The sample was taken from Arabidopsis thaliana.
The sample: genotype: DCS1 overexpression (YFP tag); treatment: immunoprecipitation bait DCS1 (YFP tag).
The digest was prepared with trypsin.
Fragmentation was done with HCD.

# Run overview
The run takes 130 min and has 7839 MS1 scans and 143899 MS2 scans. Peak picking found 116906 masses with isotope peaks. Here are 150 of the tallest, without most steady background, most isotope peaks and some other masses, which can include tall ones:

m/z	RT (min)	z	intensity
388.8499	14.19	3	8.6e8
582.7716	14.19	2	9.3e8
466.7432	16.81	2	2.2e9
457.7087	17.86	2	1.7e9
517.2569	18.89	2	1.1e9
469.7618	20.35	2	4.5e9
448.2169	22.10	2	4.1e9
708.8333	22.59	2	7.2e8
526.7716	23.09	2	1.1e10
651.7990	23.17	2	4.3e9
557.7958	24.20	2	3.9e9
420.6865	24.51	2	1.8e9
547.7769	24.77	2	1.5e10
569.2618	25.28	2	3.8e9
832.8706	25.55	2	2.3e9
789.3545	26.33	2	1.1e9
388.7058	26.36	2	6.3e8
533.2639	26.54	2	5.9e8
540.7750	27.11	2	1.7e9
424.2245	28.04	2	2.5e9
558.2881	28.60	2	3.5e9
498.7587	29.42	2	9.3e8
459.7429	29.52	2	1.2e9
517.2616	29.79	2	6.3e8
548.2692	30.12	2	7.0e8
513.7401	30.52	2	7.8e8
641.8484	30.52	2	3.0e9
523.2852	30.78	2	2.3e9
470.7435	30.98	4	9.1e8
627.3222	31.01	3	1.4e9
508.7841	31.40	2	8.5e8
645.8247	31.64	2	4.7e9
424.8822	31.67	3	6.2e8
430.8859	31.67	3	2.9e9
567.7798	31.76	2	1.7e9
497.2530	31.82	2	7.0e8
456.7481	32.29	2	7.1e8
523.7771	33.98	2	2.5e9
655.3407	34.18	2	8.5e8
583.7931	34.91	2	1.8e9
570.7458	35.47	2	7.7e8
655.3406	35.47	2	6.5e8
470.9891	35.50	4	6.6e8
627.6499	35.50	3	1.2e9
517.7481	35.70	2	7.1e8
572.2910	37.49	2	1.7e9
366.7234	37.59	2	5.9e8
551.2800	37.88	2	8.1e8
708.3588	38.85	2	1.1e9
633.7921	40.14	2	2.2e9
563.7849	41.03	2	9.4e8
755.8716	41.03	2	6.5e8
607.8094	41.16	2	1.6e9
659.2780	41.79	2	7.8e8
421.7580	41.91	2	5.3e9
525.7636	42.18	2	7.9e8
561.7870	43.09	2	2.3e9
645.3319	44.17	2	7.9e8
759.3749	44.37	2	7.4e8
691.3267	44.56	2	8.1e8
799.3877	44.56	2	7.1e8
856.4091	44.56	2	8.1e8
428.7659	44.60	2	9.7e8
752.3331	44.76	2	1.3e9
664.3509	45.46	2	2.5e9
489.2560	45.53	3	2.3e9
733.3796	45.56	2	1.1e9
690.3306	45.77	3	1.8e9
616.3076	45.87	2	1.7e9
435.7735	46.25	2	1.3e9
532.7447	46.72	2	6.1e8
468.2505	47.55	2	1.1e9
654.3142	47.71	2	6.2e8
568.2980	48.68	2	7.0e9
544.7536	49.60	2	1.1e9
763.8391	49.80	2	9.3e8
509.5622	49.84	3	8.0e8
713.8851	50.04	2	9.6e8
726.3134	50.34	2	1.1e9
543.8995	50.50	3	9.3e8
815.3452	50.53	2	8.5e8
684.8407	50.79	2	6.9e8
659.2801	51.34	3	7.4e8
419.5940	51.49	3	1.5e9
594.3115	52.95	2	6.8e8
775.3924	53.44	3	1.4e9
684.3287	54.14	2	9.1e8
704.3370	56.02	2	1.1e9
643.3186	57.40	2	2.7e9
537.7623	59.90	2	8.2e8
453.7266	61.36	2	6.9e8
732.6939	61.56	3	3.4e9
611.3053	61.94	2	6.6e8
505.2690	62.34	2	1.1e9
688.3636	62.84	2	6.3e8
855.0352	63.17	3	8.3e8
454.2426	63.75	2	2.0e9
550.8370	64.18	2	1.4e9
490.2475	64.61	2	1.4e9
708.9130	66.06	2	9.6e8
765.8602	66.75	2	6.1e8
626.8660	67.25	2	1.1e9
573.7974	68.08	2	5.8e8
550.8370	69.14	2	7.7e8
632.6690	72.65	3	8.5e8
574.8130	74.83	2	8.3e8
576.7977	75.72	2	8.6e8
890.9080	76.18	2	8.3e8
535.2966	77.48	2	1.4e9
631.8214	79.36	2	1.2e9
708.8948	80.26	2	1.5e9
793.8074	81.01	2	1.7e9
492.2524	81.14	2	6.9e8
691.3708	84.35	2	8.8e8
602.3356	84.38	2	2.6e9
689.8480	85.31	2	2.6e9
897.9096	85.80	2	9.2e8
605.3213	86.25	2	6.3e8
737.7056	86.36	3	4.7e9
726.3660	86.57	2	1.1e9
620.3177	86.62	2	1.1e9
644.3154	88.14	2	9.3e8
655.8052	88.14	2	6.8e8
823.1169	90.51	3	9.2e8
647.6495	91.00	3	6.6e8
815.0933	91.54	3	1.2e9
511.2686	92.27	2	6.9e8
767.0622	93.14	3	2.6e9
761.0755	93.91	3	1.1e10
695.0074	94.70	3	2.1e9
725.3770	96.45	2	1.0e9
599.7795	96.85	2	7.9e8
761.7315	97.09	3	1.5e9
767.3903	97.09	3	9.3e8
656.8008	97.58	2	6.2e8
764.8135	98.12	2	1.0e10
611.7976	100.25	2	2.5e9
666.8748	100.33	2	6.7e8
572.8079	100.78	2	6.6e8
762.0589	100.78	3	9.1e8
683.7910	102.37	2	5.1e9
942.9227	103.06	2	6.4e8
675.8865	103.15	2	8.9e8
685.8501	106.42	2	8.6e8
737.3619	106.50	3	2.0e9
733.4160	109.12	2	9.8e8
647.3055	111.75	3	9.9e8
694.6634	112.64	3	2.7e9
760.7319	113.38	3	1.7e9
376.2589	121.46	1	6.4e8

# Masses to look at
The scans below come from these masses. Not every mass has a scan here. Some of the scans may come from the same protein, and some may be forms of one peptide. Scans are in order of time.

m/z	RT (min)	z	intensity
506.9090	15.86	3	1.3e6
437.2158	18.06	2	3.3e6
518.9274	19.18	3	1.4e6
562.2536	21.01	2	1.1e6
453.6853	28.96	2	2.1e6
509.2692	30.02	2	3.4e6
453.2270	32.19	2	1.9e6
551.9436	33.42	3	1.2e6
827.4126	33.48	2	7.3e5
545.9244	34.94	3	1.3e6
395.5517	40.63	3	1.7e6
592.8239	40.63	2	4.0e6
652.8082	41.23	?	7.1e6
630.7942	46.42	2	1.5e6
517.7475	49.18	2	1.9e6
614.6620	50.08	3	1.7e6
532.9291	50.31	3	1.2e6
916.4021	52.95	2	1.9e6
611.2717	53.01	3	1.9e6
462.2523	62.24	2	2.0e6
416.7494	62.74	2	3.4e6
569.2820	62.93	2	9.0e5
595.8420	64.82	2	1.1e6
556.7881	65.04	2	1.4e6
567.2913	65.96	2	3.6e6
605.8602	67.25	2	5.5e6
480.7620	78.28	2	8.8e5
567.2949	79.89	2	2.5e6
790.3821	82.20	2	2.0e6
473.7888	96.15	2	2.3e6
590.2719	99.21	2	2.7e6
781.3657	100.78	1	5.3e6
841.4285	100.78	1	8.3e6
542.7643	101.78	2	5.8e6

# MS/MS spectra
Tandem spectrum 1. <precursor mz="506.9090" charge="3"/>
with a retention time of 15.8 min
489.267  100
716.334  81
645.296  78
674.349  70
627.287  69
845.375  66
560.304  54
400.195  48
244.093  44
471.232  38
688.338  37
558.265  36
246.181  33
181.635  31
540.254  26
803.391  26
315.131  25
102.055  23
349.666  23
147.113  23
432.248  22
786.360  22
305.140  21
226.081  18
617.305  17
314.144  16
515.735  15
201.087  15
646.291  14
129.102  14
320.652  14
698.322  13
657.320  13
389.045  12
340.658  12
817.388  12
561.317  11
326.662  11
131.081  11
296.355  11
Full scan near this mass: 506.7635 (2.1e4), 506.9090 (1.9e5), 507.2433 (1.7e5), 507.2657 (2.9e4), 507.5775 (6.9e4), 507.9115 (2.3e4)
Leading candidate: RQDASSAENAGGEVK
Confidence: secure
Protein: Protease Do-like 9 (DEGP9, Q9FL12)
Identified fragments: {"y5": 489.267, "b7": 716.334, "b6": 645.296, "y7": 674.349, "b6-H2O": 627.287, "b8": 845.375, "y6": 560.304, "b3": 400.195, "int(QD)": 244.093, "b4": 471.232, "a7": 688.338, "b5": 558.265, "y2": 246.181, "b5-H2O": 540.254, "y8": 803.391, "int(QDA)": 315.131, "imm E": 102.055, "b7-H2O²⁺": 349.666, "y1": 147.113, "y4": 432.248, "y8-NH3": 786.360, "a6": 617.305, "b6-H2O²⁺": 314.144, "b10²⁺": 515.735, "int(AE)": 201.087, "y1-H2O": 129.102, "b7-H2O": 698.322, "y7-NH3": 657.320}

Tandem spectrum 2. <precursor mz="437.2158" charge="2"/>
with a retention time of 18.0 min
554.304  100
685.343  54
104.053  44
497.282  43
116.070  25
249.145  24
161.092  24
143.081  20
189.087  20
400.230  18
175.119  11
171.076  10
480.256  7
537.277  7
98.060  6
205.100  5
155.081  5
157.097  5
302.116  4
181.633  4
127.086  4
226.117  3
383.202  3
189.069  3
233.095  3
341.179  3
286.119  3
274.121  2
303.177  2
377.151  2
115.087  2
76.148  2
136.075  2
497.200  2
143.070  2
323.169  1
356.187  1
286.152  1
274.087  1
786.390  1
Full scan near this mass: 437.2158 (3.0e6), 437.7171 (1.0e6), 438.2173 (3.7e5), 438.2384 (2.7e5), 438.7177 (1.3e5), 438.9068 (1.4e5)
Leading candidate: STMGPPQR
Confidence: secure
Protein: Large ribosomal subunit protein uL1y (RPL10AB, P59230) (or a close relative)
Identified fragments: {"y5": 554.304, "y6": 685.343, "imm M": 104.053, "y4": 497.282, "y4²⁺": 249.145, "a2": 161.092, "b2": 189.087, "y3": 400.230, "y1": 175.119, "b2-H2O": 171.076, "y4-NH3": 480.256, "y5-NH3": 537.277, "int(TM-CO)": 205.100, "int(GP)": 155.081, "b3-H2O": 302.116, "int(GP-CO)": 127.086, "int(PQ)": 226.117, "y3-NH3": 383.202, "int(MG)": 189.069, "int(TM)": 233.095, "int(MGP)": 286.119, "y2": 303.177, "b4": 377.151, "int(PPQ)": 323.169, "y2-NH3": 286.152, "y7": 786.390}

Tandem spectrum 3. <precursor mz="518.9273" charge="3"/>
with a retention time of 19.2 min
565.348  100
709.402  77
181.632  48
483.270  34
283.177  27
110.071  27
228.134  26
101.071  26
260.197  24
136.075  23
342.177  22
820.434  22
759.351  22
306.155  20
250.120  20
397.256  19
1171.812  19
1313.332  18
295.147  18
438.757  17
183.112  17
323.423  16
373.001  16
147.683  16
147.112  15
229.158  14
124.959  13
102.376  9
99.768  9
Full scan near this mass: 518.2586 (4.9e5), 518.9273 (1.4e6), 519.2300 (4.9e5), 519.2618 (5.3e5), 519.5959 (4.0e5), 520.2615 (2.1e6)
Leading candidate: LNNM[+15.9949]TQQGSPAHLK
Confidence: secure
Protein: Importin N-terminal domain-containing protein (AN1_LOCUS12188, A0A654F5A9)
Identified fragments: {"y5": 565.348, "y7": 709.402, "y5²⁺": 283.177, "imm H": 110.071, "b2": 228.134, "imm Q": 101.071, "y2": 260.197, "b3": 342.177, "y8-NH3": 820.434, "int(PAH)": 306.155, "y3": 397.256, "y1": 147.112}

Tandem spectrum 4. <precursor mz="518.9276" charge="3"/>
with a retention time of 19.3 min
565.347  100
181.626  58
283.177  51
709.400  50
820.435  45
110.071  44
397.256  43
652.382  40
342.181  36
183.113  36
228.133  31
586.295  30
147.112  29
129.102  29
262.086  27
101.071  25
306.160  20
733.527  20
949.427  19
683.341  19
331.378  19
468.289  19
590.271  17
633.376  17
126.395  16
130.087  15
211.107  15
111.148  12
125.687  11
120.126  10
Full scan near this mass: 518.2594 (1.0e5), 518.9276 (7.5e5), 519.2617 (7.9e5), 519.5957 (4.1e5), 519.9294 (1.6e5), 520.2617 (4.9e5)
Same precursor as scan 3 and at about the same time. The peaks in common include that scan's b2, b3, y1, y3, y5, y5²⁺ and y7.
Leading candidate: LNNM[+15.9949]TQQGSPAHLK
Confidence: secure
Protein: Importin N-terminal domain-containing protein (AN1_LOCUS12188, A0A654F5A9)
Identified fragments: {"y5": 565.347, "y5²⁺": 283.177, "y7": 709.400, "y8-NH3": 820.435, "imm H": 110.071, "y3": 397.256, "y6": 652.382, "b3": 342.181, "b2": 228.133, "y1": 147.112, "y1-H2O": 129.102, "int(NM[+15.9949])": 262.086, "imm Q": 101.071, "y4": 468.289, "b5": 590.271, "y1-NH3": 130.087, "b2-NH3": 211.107}

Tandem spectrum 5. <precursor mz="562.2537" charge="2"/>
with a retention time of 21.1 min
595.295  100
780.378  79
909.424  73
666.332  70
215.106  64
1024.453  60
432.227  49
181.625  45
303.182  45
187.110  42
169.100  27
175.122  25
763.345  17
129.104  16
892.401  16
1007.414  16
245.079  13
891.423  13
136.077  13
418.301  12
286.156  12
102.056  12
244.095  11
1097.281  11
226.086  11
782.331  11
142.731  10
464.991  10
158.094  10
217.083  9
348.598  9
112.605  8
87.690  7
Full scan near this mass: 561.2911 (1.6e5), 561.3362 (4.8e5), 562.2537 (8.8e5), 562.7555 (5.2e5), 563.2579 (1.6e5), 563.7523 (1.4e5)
Leading candidate: VDENAYEQR
Confidence: secure
Protein: Polyketide cyclase / dehydrase and lipid transport protein (DL4860W, F4JP95)
Identified fragments: {"y4": 595.295, "y6": 780.378, "y7": 909.424, "y5": 666.332, "b2": 215.106, "y8": 1024.453, "y3": 432.227, "y2": 303.182, "a2": 187.110, "y1": 175.122, "y6-NH3": 763.345, "y7-NH3": 892.401, "y8-NH3": 1007.414, "int(DE)": 245.079, "imm Y": 136.077, "y2-NH3": 286.156, "imm E": 102.056, "y1-NH3": 158.094}

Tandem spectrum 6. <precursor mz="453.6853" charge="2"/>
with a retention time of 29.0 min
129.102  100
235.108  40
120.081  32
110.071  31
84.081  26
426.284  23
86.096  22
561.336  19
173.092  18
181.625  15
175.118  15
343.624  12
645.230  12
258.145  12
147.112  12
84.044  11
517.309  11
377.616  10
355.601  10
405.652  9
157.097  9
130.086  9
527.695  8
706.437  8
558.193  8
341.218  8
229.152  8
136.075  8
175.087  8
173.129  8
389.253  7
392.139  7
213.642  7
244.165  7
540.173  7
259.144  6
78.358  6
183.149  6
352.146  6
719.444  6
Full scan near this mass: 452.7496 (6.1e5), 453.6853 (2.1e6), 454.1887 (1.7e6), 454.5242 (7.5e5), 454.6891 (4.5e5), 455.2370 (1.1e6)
Leading candidate: unassigned

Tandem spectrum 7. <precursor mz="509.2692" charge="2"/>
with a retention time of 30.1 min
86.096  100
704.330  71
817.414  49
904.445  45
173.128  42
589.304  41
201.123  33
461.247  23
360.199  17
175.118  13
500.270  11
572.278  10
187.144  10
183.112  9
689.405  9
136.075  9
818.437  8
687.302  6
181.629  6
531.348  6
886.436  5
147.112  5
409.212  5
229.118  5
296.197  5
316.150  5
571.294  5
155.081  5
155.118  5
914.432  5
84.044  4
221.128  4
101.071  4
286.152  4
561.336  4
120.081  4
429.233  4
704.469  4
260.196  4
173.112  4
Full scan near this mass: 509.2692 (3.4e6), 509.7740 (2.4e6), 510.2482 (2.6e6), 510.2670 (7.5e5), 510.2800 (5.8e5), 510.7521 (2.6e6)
Leading candidate: LSLDQTGQR
Confidence: secure
Protein: Exocyst complex component EXO84B (EXO84B, Q9LTB0)
Identified fragments: {"imm L/I": 86.096, "y6": 704.330, "y7": 817.414, "y8": 904.445, "a2": 173.128, "y5": 589.304, "b2": 201.123, "y4": 461.247, "y3": 360.199, "y1": 175.118, "y5-NH3": 572.278, "b2-H2O": 183.112, "y6-NH3": 687.302, "y8-H2O": 886.436, "y7²⁺": 409.212, "int(LD)": 229.118, "b3-H2O": 296.197, "int(SLD)": 316.150, "y5-H2O": 571.294, "imm Q-NH3": 84.044, "imm Q": 101.071, "y2-NH3": 286.152, "b4": 429.233}

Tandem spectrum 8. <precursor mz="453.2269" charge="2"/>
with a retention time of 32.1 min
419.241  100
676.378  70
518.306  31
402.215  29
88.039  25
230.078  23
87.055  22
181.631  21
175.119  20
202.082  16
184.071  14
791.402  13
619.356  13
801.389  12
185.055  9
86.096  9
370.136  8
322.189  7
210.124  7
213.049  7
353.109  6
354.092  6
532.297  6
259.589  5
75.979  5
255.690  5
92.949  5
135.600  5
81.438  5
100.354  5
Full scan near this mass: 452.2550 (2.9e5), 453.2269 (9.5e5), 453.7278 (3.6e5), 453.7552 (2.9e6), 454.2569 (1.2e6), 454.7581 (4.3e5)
Leading candidate: NDGTVPFR
Confidence: secure
Protein: Protease Do-like 9 (DEGP9, Q9FL12) (or a close relative)
Identified fragments: {"y3": 419.241, "y6": 676.378, "y4": 518.306, "y3-NH3": 402.215, "imm D": 88.039, "b2": 230.078, "a1": 87.055, "y1": 175.119, "a2": 202.082, "y7": 791.402, "y5": 619.356, "b4-H2O": 370.136, "y2": 322.189, "b2-NH3": 213.049}

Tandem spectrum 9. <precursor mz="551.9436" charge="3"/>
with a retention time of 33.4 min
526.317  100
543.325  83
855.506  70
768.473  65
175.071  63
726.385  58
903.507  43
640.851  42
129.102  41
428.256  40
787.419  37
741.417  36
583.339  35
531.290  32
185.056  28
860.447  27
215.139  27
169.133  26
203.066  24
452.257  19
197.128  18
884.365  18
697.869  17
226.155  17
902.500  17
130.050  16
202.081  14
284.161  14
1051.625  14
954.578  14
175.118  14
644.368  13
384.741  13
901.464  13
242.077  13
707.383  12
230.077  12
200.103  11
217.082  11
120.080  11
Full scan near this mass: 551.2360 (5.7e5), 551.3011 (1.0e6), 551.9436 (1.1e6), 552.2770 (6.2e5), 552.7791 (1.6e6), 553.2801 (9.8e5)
Leading candidate: DSGNDNPVSPKPGTLR
Confidence: secure
Protein: Probable pectate lyase 18 (At4g24780, Q9C5M8)
Identified fragments: {"y10²⁺": 526.317, "y5": 543.325, "y8": 855.506, "y7": 768.473, "a2": 175.071, "y14²⁺": 726.385, "y12²⁺": 640.851, "y8²⁺": 428.256, "y11²⁺": 583.339, "b2-H2O": 185.056, "int(TL)": 215.139, "int(PV-CO)": 169.133, "b2": 203.066, "int(PV)": 197.128, "y13²⁺": 697.869, "int(PK)": 226.155, "int(ND-CO)": 202.081, "int(PVS)": 284.161, "y10": 1051.625, "y9": 954.578, "y1": 175.118, "y7²⁺": 384.741, "b3-H2O": 242.077, "int(ND)": 230.077}

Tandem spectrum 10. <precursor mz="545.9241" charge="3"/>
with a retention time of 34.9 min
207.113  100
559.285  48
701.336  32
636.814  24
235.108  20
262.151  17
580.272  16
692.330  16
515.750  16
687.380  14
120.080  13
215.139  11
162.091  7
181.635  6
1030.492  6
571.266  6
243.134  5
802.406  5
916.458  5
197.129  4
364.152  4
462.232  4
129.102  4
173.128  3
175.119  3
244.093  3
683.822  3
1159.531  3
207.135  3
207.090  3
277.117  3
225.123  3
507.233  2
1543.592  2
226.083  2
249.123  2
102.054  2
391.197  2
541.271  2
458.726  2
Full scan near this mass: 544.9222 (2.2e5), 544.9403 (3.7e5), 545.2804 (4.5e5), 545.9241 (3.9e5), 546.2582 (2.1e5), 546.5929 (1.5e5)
Leading candidate: SFELENNDKPAESR
Confidence: secure
Protein: Importin N-terminal domain-containing protein (AN1_LOCUS12188, A0A654F5A9)
Identified fragments: {"a2": 207.113, "y5": 559.285, "y12²⁺": 701.336, "y11²⁺": 636.814, "b2": 235.108, "y2": 262.151, "y10²⁺": 580.272, "y12-H2O²⁺": 692.330, "y9²⁺": 515.750, "y6": 687.380, "imm F": 120.080, "int(EL-CO)": 215.139, "y9": 1030.492, "y10-H2O²⁺": 571.266, "int(EL)": 243.134, "y7": 802.406, "y8": 916.458, "b3": 364.152, "y4": 462.232, "y1": 175.119, "int(EN)": 244.093, "y10": 1159.531, "int(FE)": 277.117, "int(EL-H2O)": 225.123, "y9-NH3²⁺": 507.233, "int(EN-H2O)": 226.083, "int(FE-CO)": 249.123, "imm E": 102.054, "y3": 391.197, "y5-H2O": 541.271, "y8²⁺": 458.726}

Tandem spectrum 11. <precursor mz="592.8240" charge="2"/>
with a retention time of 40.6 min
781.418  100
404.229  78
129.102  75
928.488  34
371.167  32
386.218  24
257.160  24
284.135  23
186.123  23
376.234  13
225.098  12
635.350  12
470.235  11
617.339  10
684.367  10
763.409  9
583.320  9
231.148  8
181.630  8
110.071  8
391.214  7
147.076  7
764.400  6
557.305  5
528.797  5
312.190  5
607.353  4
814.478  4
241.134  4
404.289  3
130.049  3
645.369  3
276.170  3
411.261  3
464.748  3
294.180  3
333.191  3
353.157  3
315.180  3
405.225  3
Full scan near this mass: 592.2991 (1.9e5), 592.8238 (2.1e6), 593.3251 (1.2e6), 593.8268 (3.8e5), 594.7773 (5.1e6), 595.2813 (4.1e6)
Leading candidate: AGKFPTLVSHQ
Confidence: secure
Protein: Large ribosomal subunit protein uL1y (RPL10AB, P59230) (or a close relative)
Identified fragments: {"y7": 781.418, "b4": 404.229, "y8": 928.488, "y3": 371.167, "b4-H2O": 386.218, "b3": 257.160, "y2": 284.135, "int(GK)": 186.123, "a4": 376.234, "int(SH)": 225.098, "int(PTLVSH)": 635.350, "y4": 470.235, "y6": 684.367, "y7-H2O": 763.409, "y5": 583.320, "imm H": 110.071, "y7²⁺": 391.214, "y1": 147.076, "y10²⁺": 557.305, "y9²⁺": 528.797, "int(PTL)": 312.190, "b8": 814.478, "y1-NH3": 130.049, "int(KF)": 276.170, "int(PTLV)": 411.261, "y8²⁺": 464.748, "int(PTL-H2O)": 294.180, "int(GKF)": 333.191, "y3-H2O": 353.157}

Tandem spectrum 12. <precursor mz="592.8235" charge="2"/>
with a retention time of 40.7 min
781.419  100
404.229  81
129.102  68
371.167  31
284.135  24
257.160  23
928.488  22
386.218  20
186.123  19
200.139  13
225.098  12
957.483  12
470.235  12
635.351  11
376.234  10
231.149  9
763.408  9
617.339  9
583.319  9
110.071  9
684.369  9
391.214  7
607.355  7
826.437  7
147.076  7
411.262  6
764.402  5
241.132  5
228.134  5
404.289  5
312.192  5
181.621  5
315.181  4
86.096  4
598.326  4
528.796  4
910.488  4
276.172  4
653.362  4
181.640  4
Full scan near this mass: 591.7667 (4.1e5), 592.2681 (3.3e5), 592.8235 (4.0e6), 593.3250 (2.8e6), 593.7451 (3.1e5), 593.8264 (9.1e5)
The same precursor as scan 11 and at about the same time. Recurring here: that scan's y3, y4, y5, y6, y7, y7²⁺, y8 and y9²⁺.
Leading candidate: AGKFPTLVSHQ
Confidence: secure
Protein: Large ribosomal subunit protein uL1y (RPL10AB, P59230) (or a close relative)
Identified fragments: {"y7": 781.419, "b4": 404.229, "y3": 371.167, "y2": 284.135, "b3": 257.160, "y8": 928.488, "b4-H2O": 386.218, "int(GK)": 186.123, "int(SH)": 225.098, "y4": 470.235, "int(PTLVSH)": 635.351, "a4": 376.234, "y7-H2O": 763.408, "y5": 583.319, "imm H": 110.071, "y6": 684.369, "y7²⁺": 391.214, "y1": 147.076, "int(PTLV)": 411.262, "int(PTL)": 312.192, "imm L/I": 86.096, "y9²⁺": 528.796, "int(KF)": 276.172}

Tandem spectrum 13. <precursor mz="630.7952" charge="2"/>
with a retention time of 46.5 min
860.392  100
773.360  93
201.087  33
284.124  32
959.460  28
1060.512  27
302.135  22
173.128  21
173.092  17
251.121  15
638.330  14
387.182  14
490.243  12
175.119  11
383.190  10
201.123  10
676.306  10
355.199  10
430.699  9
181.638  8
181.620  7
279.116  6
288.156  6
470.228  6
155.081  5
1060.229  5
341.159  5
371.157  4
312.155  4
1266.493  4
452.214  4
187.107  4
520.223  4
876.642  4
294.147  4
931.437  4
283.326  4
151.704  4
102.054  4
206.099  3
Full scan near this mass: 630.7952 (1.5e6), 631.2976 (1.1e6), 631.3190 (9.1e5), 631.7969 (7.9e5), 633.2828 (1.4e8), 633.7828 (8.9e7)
Leading candidate: AETVSPGEWER
Confidence: secure
Protein: Protein LOW PSII ACCUMULATION 1, chloroplastic (LPA1, Q9SRY4)
Identified fragments: {"y7": 860.392, "y6": 773.360, "b2": 201.087, "b3-H2O": 284.124, "y8": 959.460, "y9": 1060.512, "b3": 302.135, "int(TV-CO)": 173.128, "a2": 173.092, "y6²⁺": 387.182, "y3": 490.243, "y1": 175.119, "b4-H2O": 383.190, "int(TV)": 201.123, "y5": 676.306, "y7²⁺": 430.699, "int(TVS)": 288.156, "b5-H2O": 470.228, "int(PG)": 155.081, "int(SPGE)": 371.157, "int(VS)": 187.107, "imm E": 102.054}

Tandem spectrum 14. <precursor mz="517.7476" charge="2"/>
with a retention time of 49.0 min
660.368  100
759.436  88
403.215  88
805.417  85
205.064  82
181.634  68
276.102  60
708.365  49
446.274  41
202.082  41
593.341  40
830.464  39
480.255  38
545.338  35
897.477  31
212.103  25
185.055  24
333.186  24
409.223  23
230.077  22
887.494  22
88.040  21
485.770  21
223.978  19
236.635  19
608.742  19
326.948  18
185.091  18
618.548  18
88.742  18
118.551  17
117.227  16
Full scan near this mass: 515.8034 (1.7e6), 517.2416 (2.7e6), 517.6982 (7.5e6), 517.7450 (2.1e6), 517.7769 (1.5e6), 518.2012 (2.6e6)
Leading candidate: NDPDLASFR
Confidence: secure
Protein: Protein LOW PSII ACCUMULATION 1, chloroplastic (LPA1, Q9SRY4)
Identified fragments: {"y7²⁺": 403.215, "y7": 805.417, "y6": 708.365, "a2": 202.082, "y5": 593.341, "y4": 480.255, "y3": 409.223, "b2": 230.077, "imm D": 88.040}

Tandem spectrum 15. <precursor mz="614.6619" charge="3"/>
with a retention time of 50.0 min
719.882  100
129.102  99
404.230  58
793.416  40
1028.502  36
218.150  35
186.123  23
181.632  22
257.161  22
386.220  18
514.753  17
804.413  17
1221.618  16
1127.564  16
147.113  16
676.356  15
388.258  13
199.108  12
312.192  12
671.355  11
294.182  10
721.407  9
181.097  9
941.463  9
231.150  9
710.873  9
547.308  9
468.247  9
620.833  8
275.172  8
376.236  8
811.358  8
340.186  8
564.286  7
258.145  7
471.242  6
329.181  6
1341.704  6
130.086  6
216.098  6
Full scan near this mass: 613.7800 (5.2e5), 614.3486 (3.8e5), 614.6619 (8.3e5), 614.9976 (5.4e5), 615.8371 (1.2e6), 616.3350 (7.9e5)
Compared with scan 11, the neutral mass is about 657.33 Da heavier. The peaks in common include that scan's b3 and b4. Shifted by that mass: that scan's y1 to 804.413 (y7 here), y2 to 941.463 (y8 here), y3 to 1028.502 (y9 here), y4 to 1127.564 (y10 here), y6 to 1341.704 (y12 here).
Leading candidate: AGKFPTLVSHQESLEAK
Confidence: secure
Protein: Large ribosomal subunit protein uL1y (RPL10AB, P59230)
Identified fragments: {"y13²⁺": 719.882, "y1-H2O": 129.102, "b4": 404.230, "y14²⁺": 793.416, "y9": 1028.502, "y2": 218.150, "int(GK)": 186.123, "b3": 257.161, "b4-H2O": 386.220, "y9²⁺": 514.753, "y7": 804.413, "y10": 1127.564, "y1": 147.113, "y6": 676.356, "int(PT)": 199.108, "int(PTL)": 312.192, "y12²⁺": 671.355, "int(PTL-H2O)": 294.182, "int(PT-H2O)": 181.097, "y8": 941.463, "y13-H2O²⁺": 710.873, "y5": 547.308, "y11²⁺": 620.833, "a4": 376.236, "y10²⁺": 564.286, "y8²⁺": 471.242, "y3-H2O": 329.181, "y12": 1341.704, "y1-NH3": 130.086}

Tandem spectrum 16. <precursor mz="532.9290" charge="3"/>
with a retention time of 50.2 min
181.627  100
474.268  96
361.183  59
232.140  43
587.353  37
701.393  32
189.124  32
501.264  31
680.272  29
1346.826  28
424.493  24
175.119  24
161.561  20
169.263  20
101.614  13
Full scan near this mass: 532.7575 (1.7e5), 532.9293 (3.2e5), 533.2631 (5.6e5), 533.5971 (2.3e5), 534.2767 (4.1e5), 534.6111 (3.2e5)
Leading candidate: EYNHSPPANLLEGR
Confidence: probable
Protein: Phospholipid:diacylglycerol acyltransferase 1 (PDAT1, Q9FNA9)
Identified fragments: {"y4": 474.268, "y3": 361.183, "y2": 232.140, "y5": 587.353, "y6": 701.393, "y1": 175.119}

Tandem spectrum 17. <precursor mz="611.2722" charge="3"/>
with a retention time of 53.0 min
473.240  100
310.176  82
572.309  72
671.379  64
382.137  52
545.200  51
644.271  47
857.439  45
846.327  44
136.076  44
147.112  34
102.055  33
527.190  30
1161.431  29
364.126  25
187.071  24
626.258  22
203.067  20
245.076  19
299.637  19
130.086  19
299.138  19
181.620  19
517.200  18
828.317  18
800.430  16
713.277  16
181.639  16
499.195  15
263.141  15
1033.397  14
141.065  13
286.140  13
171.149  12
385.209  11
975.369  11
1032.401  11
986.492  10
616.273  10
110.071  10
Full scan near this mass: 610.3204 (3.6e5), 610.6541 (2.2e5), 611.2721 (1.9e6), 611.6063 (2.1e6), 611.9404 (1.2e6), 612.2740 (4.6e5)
Leading candidate: EDHYVSDEGEVVYYK
Confidence: secure
Protein: sn-2 acyl-lipid omega-3 desaturase (ferredoxin), chloroplastic (FAD7, P46310)
Identified fragments: {"y3": 473.240, "y2": 310.176, "y4": 572.309, "y5": 671.379, "b3": 382.137, "b4": 545.200, "b5": 644.271, "y7": 857.439, "b7": 846.327, "imm Y": 136.076, "y1": 147.112, "a1": 102.055, "b4-H2O": 527.190, "b10": 1161.431, "b3-H2O": 364.126, "int(EG)": 187.071, "b5-H2O": 626.258, "int(SD)": 203.067, "b2": 245.076, "y1-NH3": 130.086, "b7-H2O": 828.317, "y6": 800.430, "int(YV)": 263.141, "b9 13C": 1033.397, "int(GEV)": 286.140, "int(GEVV)": 385.209, "b8": 975.369, "b9": 1032.401, "y8": 986.492, "a5": 616.273, "imm H": 110.071}

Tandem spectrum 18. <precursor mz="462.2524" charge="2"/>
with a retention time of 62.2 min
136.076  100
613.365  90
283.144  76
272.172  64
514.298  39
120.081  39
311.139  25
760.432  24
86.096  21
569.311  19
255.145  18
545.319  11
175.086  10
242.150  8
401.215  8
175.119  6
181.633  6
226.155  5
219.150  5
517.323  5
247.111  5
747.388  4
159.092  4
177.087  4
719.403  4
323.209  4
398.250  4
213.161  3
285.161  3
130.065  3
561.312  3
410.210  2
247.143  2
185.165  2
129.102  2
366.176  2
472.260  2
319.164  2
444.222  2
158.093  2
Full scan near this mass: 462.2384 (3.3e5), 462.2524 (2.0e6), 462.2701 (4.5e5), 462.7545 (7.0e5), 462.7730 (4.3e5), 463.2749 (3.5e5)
Leading candidate: YFVLEPR
Confidence: secure
Protein: Protein ENHANCED DISEASE RESISTANCE 2 (EDR2, F4JSE7) (or a close relative)
Identified fragments: {"imm Y": 136.076, "y5": 613.365, "a2": 283.144, "y2": 272.172, "y4": 514.298, "imm F": 120.081, "b2": 311.139, "y6": 760.432, "imm L/I": 86.096, "y2-NH3": 255.145, "y3": 401.215, "y1": 175.119, "int(FV-CO)": 219.150, "int(VL)": 213.161, "b3": 410.210, "int(FV)": 247.143, "int(VL-CO)": 185.165, "y1-NH3": 158.093}

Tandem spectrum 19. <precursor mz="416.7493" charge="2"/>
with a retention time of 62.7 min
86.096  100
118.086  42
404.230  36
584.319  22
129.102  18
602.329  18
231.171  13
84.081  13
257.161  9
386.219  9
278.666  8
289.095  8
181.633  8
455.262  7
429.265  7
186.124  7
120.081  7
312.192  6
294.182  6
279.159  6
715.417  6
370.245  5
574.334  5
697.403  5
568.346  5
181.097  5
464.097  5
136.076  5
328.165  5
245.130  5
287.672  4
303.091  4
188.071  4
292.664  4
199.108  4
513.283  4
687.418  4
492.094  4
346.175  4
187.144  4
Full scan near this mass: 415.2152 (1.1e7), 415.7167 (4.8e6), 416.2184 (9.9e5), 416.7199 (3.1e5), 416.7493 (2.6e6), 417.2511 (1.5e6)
Relative to scan 12, this peptide measures about 352.15 Da lighter. Recurring here: scan 12's b3 and b4. Moved by the same mass: scan 12's y4 to 118.086 (y1 here), y5 to 231.171 (y2 here).
Leading candidate: AGKFPTLV
Confidence: probable
Protein: Large ribosomal subunit protein uL1y (RPL10AB, P59230) (or a close relative)
Identified fragments: {"imm L/I": 86.096, "y1": 118.086, "b4": 404.230, "b6-H2O": 584.319, "b6": 602.329, "y2": 231.171, "imm K-NH3": 84.081, "b3": 257.161, "b4-H2O": 386.219, "int(GK)": 186.124, "imm F": 120.081, "int(PTL)": 312.192, "int(PTL-H2O)": 294.182, "b7": 715.417, "a6": 574.334, "b7-H2O": 697.403, "int(PT-H2O)": 181.097, "int(FPT-H2O)": 328.165, "int(FP)": 245.130, "b6-H2O²⁺": 292.664, "int(PT)": 199.108, "a7": 687.418, "int(FPT)": 346.175}

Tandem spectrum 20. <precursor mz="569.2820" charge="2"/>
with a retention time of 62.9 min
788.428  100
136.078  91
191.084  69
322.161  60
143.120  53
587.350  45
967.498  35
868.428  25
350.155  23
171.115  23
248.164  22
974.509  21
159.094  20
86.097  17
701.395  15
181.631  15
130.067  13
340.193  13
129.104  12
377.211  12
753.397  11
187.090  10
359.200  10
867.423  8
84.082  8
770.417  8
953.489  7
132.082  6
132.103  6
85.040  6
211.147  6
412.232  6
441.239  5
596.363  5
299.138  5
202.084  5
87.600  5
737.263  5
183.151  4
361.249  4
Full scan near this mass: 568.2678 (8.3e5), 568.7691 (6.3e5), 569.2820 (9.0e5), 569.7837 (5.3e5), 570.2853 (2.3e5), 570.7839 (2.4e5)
Leading candidate: YWSNPLETK
Confidence: secure
Protein: Phospholipid:diacylglycerol acyltransferase 1 (PDAT1, Q9FNA9) (or a close relative)
Identified fragments: {"y7": 788.428, "imm Y": 136.078, "a2": 322.161, "y5": 587.350, "b2": 350.155, "y2": 248.164, "y8": 974.509, "imm W": 159.094, "imm L/I": 86.097, "y6": 701.395, "int(PLE)": 340.193, "y1-H2O": 129.104, "y3": 377.211, "y3-H2O": 359.200, "imm K-NH3": 84.082, "y7-H2O": 770.417, "int(PL)": 211.147, "int(PLET)": 441.239, "int(SNP)": 299.138, "int(SN)": 202.084, "int(PL-CO)": 183.151}

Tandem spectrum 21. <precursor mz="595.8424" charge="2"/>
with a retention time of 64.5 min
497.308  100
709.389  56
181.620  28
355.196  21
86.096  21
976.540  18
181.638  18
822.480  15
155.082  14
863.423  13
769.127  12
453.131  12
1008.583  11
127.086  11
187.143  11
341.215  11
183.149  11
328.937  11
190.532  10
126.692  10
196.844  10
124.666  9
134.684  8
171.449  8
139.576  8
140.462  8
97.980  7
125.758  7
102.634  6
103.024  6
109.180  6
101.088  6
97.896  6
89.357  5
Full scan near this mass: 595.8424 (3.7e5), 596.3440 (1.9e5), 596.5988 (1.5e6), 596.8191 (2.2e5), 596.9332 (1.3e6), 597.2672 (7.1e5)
Leading candidate: ITGPLPDPPGVK
Confidence: probable
Protein: Phospholipid:diacylglycerol acyltransferase 1 (PDAT1, Q9FNA9)
Identified fragments: {"y5": 497.308, "y7": 709.389, "y7²⁺": 355.196, "imm L/I": 86.096, "y10": 976.540, "y8": 822.480, "int(GP)": 155.082, "int(GP-CO)": 127.086, "a2": 187.143}

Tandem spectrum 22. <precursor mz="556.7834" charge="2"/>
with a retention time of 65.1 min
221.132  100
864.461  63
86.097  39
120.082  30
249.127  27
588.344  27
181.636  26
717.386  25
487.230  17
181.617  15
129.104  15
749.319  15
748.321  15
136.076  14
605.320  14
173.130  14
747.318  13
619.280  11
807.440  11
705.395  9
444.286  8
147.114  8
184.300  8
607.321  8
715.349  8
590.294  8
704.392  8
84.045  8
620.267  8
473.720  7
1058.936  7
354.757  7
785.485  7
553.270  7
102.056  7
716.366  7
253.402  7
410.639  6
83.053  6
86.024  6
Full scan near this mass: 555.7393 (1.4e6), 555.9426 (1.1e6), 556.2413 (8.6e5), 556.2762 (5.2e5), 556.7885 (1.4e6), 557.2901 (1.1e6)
Leading candidate: TFFESGPSLK
Confidence: secure
Protein: Uncharacterized protein (At3g57990, A0A384LI97)
Identified fragments: {"a2": 221.132, "y8": 864.461, "imm L/I": 86.097, "imm F": 120.082, "b2": 249.127, "y6": 588.344, "y7": 717.386, "y1-H2O": 129.104, "y4": 444.286, "y1": 147.114, "imm E-H2O": 84.045, "imm E": 102.056}

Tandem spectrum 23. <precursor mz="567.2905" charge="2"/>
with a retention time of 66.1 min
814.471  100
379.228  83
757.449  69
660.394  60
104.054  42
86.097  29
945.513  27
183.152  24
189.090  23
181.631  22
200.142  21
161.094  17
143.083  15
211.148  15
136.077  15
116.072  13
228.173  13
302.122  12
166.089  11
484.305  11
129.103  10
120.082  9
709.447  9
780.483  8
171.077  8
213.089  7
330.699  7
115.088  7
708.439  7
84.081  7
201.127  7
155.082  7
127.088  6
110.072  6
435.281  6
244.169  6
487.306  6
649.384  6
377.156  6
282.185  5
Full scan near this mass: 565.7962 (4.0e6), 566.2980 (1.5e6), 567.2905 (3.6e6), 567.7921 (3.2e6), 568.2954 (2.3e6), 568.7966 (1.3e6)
Compared with scan 2, the neutral mass is about 260.15 Da heavier. Shared peaks include scan 2's b2 and b4. Moved by the same mass, divided by the ion's charge: scan 2's y3 to 660.394 (y5 here), y4 to 757.449 (y6 here), y4²⁺ to 379.228 (y6²⁺ here), y5 to 814.471 (y7 here), y6 to 945.513 (y8 here).
Leading candidate: STMGPPQRIF
Confidence: secure
Protein: Large ribosomal subunit protein uL1y (RPL10AB, P59230) (or a close relative)
Identified fragments: {"y7": 814.471, "y6²⁺": 379.228, "y6": 757.449, "y5": 660.394, "imm M": 104.054, "imm L/I": 86.097, "y8": 945.513, "b2": 189.090, "a2": 161.094, "b3-H2O": 302.122, "y1": 166.089, "imm F": 120.082, "b2-H2O": 171.077, "y5²⁺": 330.699, "int(GP)": 155.082, "int(GP-CO)": 127.088, "y3": 435.281, "b4": 377.156}

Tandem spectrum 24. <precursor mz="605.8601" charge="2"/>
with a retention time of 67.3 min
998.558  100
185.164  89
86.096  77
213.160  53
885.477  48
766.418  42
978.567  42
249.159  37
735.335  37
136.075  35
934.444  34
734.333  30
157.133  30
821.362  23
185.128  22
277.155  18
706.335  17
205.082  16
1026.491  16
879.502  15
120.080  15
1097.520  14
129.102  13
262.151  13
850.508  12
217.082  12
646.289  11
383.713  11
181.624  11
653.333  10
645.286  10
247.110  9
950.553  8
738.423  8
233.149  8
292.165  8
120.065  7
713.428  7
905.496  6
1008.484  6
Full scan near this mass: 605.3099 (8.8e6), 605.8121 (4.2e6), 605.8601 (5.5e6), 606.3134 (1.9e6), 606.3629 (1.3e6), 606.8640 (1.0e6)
Leading candidate: VILGDRPVQIT
Confidence: secure
Protein: TraB family protein (AXX17_At1g04680, A0A178W1Q7)
Identified fragments: {"y9": 998.558, "a2": 185.164, "imm L/I": 86.096, "b2": 213.160, "y8": 885.477, "b9": 978.567, "b8": 850.508, "y2": 233.149, "y1": 120.065, "y6": 713.428}

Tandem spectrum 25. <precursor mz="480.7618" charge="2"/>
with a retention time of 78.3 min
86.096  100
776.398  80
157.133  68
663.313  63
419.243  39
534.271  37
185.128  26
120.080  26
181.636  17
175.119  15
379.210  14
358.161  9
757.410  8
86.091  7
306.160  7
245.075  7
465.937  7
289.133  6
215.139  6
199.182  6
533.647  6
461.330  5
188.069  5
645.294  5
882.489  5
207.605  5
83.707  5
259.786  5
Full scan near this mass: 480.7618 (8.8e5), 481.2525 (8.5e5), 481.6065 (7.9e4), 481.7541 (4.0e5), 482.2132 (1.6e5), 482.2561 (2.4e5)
Leading candidate: ALIEDIMR
Confidence: secure
Protein: Phospholipid:diacylglycerol acyltransferase 1 (PDAT1, Q9FNA9)
Identified fragments: {"imm L/I": 86.096, "y6": 776.398, "a2": 157.133, "y5": 663.313, "y3": 419.243, "y4": 534.271, "b2": 185.128, "y1": 175.119, "int(IED)": 358.161, "y2": 306.160, "int(ED)": 245.075, "y2-NH3": 289.133}

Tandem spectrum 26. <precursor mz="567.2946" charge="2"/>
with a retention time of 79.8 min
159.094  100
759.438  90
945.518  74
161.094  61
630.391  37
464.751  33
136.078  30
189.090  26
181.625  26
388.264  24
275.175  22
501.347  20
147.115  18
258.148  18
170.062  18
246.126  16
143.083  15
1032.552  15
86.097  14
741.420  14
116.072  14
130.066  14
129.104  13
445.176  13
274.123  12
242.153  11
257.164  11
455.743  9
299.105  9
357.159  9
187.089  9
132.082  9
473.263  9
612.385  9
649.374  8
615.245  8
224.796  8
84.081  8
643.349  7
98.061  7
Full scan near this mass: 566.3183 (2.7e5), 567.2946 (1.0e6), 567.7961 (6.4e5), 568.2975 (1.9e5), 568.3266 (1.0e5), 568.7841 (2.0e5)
Leading candidate: TSWEEILQK
Confidence: secure
Protein: Mitochondrial import inner membrane translocase subunit PAM16 like 2 (PAM16L2, Q93VV9)
Identified fragments: {"imm W": 159.094, "y6": 759.438, "y7": 945.518, "a2": 161.094, "y5": 630.391, "y7-NH3²⁺": 464.751, "b2": 189.090, "y3": 388.264, "y2": 275.175, "y4": 501.347, "y1": 147.115, "y2-NH3": 258.148, "int(SW-CO)": 246.126, "y8": 1032.552, "imm L/I": 86.097, "y6-H2O": 741.420, "y1-H2O": 129.104, "int(WEE)": 445.176, "int(SW)": 274.123, "int(LQ)": 242.153, "y2-H2O": 257.164, "b3-H2O": 357.159, "y7²⁺": 473.263, "y5-H2O": 612.385, "b5-H2O": 615.245, "imm K-NH3": 84.081}

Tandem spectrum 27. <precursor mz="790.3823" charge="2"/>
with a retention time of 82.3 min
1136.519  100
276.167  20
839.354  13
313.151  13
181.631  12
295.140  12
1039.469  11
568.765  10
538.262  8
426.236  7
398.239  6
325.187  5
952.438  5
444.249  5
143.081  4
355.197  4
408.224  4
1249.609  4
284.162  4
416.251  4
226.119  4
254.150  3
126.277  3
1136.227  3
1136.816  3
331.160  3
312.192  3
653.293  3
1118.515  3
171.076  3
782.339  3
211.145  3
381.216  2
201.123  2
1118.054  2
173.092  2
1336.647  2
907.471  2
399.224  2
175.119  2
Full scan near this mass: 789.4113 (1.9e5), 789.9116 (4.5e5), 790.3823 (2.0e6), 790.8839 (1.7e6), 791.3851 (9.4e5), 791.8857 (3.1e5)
Leading candidate: AATSLPSIGEDFDTR
Confidence: secure
Protein: Protein LOW PSII ACCUMULATION 1, chloroplastic (LPA1, Q9SRY4)
Identified fragments: {"y10": 1136.519, "y2": 276.167, "y7": 839.354, "b4-H2O": 313.151, "y9": 1039.469, "y10²⁺": 568.765, "y4": 538.262, "b5-H2O": 426.236, "y8": 952.438, "b5": 444.249, "b2": 143.081, "int(PSIG)": 355.197, "y11": 1249.609, "a5": 416.251, "b3-H2O": 226.119, "b4": 331.160, "y5": 653.293, "y10-H2O": 1118.515, "y6": 782.339, "int(LP)": 211.145, "int(SL)": 201.123, "int(AT)": 173.092, "y12": 1336.647, "int(TSLP)": 399.224, "y1": 175.119}

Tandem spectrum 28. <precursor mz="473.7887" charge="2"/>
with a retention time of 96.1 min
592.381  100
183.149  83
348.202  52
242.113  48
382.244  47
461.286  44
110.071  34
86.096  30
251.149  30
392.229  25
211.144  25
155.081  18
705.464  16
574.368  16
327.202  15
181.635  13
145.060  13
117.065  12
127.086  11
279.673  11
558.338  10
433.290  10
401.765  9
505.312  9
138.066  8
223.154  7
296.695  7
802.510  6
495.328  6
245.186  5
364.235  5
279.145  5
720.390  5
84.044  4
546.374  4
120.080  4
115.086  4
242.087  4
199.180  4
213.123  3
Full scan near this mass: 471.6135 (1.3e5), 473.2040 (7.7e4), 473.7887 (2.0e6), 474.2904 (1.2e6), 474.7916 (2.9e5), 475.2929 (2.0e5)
Leading candidate: SGPLPLHLL
Confidence: secure
Protein: sn-2 acyl-lipid omega-3 desaturase (ferredoxin), chloroplastic (FAD7, P46310) (or a close relative)
Identified fragments: {"y5": 592.381, "int(PL-CO)": 183.149, "int(PLH)": 348.202, "b3": 242.113, "y3": 382.244, "int(LPLH)": 461.286, "imm H": 110.071, "imm L/I": 86.096, "int(LH)": 251.149, "int(PL)": 211.144, "int(GP)": 155.081, "y6": 705.464, "b2": 145.060, "a2": 117.065, "int(GP-CO)": 127.086, "int(PLPLH)": 558.338, "y7²⁺": 401.765, "int(LH-CO)": 223.154, "y5²⁺": 296.695, "y7": 802.510, "y4": 495.328, "y2": 245.186, "y3-H2O": 364.235}

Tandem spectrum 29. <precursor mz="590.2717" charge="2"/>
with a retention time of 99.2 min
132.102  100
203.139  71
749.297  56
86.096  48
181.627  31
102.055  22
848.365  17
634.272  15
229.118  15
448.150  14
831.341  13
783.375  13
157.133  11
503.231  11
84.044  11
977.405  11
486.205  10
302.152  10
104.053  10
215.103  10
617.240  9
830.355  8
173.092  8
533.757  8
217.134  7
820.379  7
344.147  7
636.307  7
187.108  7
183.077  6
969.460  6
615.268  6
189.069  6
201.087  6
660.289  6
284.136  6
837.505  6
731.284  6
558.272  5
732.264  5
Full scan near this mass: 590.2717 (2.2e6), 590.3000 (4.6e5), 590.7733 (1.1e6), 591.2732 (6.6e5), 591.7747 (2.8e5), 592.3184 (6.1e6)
Leading candidate: MGLSNMDVEAL
Confidence: secure
Protein: Large ribosomal subunit protein uL1y (RPL10AB, P59230)
Identified fragments: {"y1": 132.102, "y2": 203.139, "b7": 749.297, "imm L/I": 86.096, "imm E": 102.055, "b8": 848.365, "b6": 634.272, "int(VE)": 229.118, "int(SNMD)": 448.150, "b8-NH3": 831.341, "b5": 503.231, "imm E-H2O": 84.044, "b9": 977.405, "b5-NH3": 486.205, "b3": 302.152, "imm M": 104.053, "int(DV)": 215.103, "b6-NH3": 617.240, "b8-H2O": 830.355, "int(EA-CO)": 173.092, "int(DVE)": 344.147, "int(DV-CO)": 187.108, "int(EA-H2O)": 183.077, "b2": 189.069, "int(EA)": 201.087, "b7-H2O": 731.284, "b7-NH3": 732.264}

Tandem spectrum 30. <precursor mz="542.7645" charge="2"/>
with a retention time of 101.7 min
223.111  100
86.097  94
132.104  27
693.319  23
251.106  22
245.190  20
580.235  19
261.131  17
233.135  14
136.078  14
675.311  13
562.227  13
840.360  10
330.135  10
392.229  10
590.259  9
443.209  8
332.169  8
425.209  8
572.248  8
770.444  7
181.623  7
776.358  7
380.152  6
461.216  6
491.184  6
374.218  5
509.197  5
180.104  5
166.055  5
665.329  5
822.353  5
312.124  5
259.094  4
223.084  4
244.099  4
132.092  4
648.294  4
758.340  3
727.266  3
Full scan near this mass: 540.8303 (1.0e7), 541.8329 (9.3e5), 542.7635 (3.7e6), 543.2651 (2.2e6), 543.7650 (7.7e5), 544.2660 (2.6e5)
Leading candidate: SYEEALM[+15.9949]IL
Confidence: secure
Protein: Large ribosomal subunit protein uL22c (rpl22, P56795)
Identified fragments: {"a2": 223.111, "imm L/I": 86.097, "y1": 132.104, "b6": 693.319, "b2": 251.106, "y2": 245.190, "b5": 580.235, "int(LM[+15.9949])": 261.131, "int(LM[+15.9949]-CO)": 233.135, "imm Y": 136.078, "b6-H2O": 675.311, "b5-H2O": 562.227, "b7": 840.360, "int(EEA)": 330.135, "y3": 392.229, "int(ALM[+15.9949])": 332.169, "y7-CH4SO": 770.444, "b7-CH4SO": 776.358, "b3": 380.152, "int(EALM[+15.9949])": 461.216, "b4-H2O": 491.184, "y3-H2O": 374.218, "b4": 509.197, "a6": 665.329, "b7-H2O": 822.353, "int(EEA-H2O)": 312.124, "int(EE)": 259.094}

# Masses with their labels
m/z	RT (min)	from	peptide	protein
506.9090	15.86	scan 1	RQDASSAENAGGEVK	DEGP9
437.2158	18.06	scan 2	STMGPPQR	RPL10AB (or a close relative)
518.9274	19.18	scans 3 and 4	LNNM[+15.9949]TQQGSPAHLK	Importin N-terminal domain-containing protein (A0A654F5A9)
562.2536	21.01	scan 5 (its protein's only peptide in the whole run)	VDENAYEQR	Polyketide cyclase / dehydrase and lipid transport protein (F4JP95) (rests on one peptide)
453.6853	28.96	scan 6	unlabelled	-
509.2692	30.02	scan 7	LSLDQTGQR	EXO84B
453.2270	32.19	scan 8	NDGTVPFR	DEGP9 (or a close relative)
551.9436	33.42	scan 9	DSGNDNPVSPKPGTLR	At4g24780
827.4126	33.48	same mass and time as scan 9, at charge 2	DSGNDNPVSPKPGTLR	At4g24780
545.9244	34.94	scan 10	SFELENNDKPAESR	Importin N-terminal domain-containing protein (A0A654F5A9)
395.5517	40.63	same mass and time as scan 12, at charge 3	AGKFPTLVSHQ	RPL10AB (or a close relative)
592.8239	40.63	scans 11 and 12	AGKFPTLVSHQ	RPL10AB (or a close relative)
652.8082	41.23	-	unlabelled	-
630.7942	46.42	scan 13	AETVSPGEWER	LPA1
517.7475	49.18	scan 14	NDPDLASFR	LPA1
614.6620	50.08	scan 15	AGKFPTLVSHQESLEAK	RPL10AB
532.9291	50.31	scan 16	EYNHSPPANLLEGR	PDAT1
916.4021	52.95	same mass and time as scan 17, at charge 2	EDHYVSDEGEVVYYK	FAD7
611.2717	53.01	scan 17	EDHYVSDEGEVVYYK	FAD7
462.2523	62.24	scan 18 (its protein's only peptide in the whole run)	YFVLEPR	EDR2 (or a close relative) (rests on one peptide)
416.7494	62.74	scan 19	AGKFPTLV	RPL10AB (or a close relative)
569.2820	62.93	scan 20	YWSNPLETK	PDAT1 (or a close relative)
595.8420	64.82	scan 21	ITGPLPDPPGVK	PDAT1
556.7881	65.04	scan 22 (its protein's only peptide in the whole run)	TFFESGPSLK	Uncharacterized protein (A0A384LI97) (rests on one peptide)
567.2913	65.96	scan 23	STMGPPQRIF	RPL10AB (or a close relative)
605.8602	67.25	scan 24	VILGDRPVQIT	TraB family protein (A0A178W1Q7)
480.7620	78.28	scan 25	ALIEDIMR	PDAT1
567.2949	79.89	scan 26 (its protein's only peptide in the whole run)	TSWEEILQK	PAM16L2 (rests on one peptide)
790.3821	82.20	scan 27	AATSLPSIGEDFDTR	LPA1
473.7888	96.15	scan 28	SGPLPLHLL	FAD7 (or a close relative)
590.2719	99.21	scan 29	MGLSNMDVEAL	RPL10AB
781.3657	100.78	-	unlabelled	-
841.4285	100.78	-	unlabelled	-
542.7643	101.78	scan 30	SYEEALM[+15.9949]IL	rpl22

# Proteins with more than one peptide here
- Scans 1 and 8: 2 peptides of Protease Do-like 9 (DEGP9, Q9FL12). These scans cover residues 13-27 and 389-396 of its 592 residues. 1 of the peptides could also come from a close relative.
- Scans 2, 11, 12, 15, 19, 23 and 29: 6 peptides of Large ribosomal subunit protein uL1y (RPL10AB, P59230). These scans cover residues 79-89, 130-146 and 207-216 of its 216 residues. 4 of the peptides could also come from a close relative.
- Scans 3, 4 and 10: 2 peptides of Importin N-terminal domain-containing protein (AN1_LOCUS12188, A0A654F5A9). These scans cover residues 43-56 and 137-150 of its 872 residues.
- Scans 13, 14 and 27: 3 peptides of Protein LOW PSII ACCUMULATION 1, chloroplastic (LPA1, Q9SRY4). These scans cover residues 151-159, 355-369 and 387-397 of its 453 residues.
- Scans 16, 20, 21 and 25: 4 peptides of Phospholipid:diacylglycerol acyltransferase 1 (PDAT1, Q9FNA9). These scans cover residues 87-98, 503-511, 606-619 and 634-641 of its 671 residues. 1 of the peptides could also come from a close relative.
- Scans 17 and 28: 2 peptides of sn-2 acyl-lipid omega-3 desaturase (ferredoxin), chloroplastic (FAD7, P46310). These scans cover residues 401-409 and 418-432 of its 446 residues. 1 of the peptides could also come from a close relative.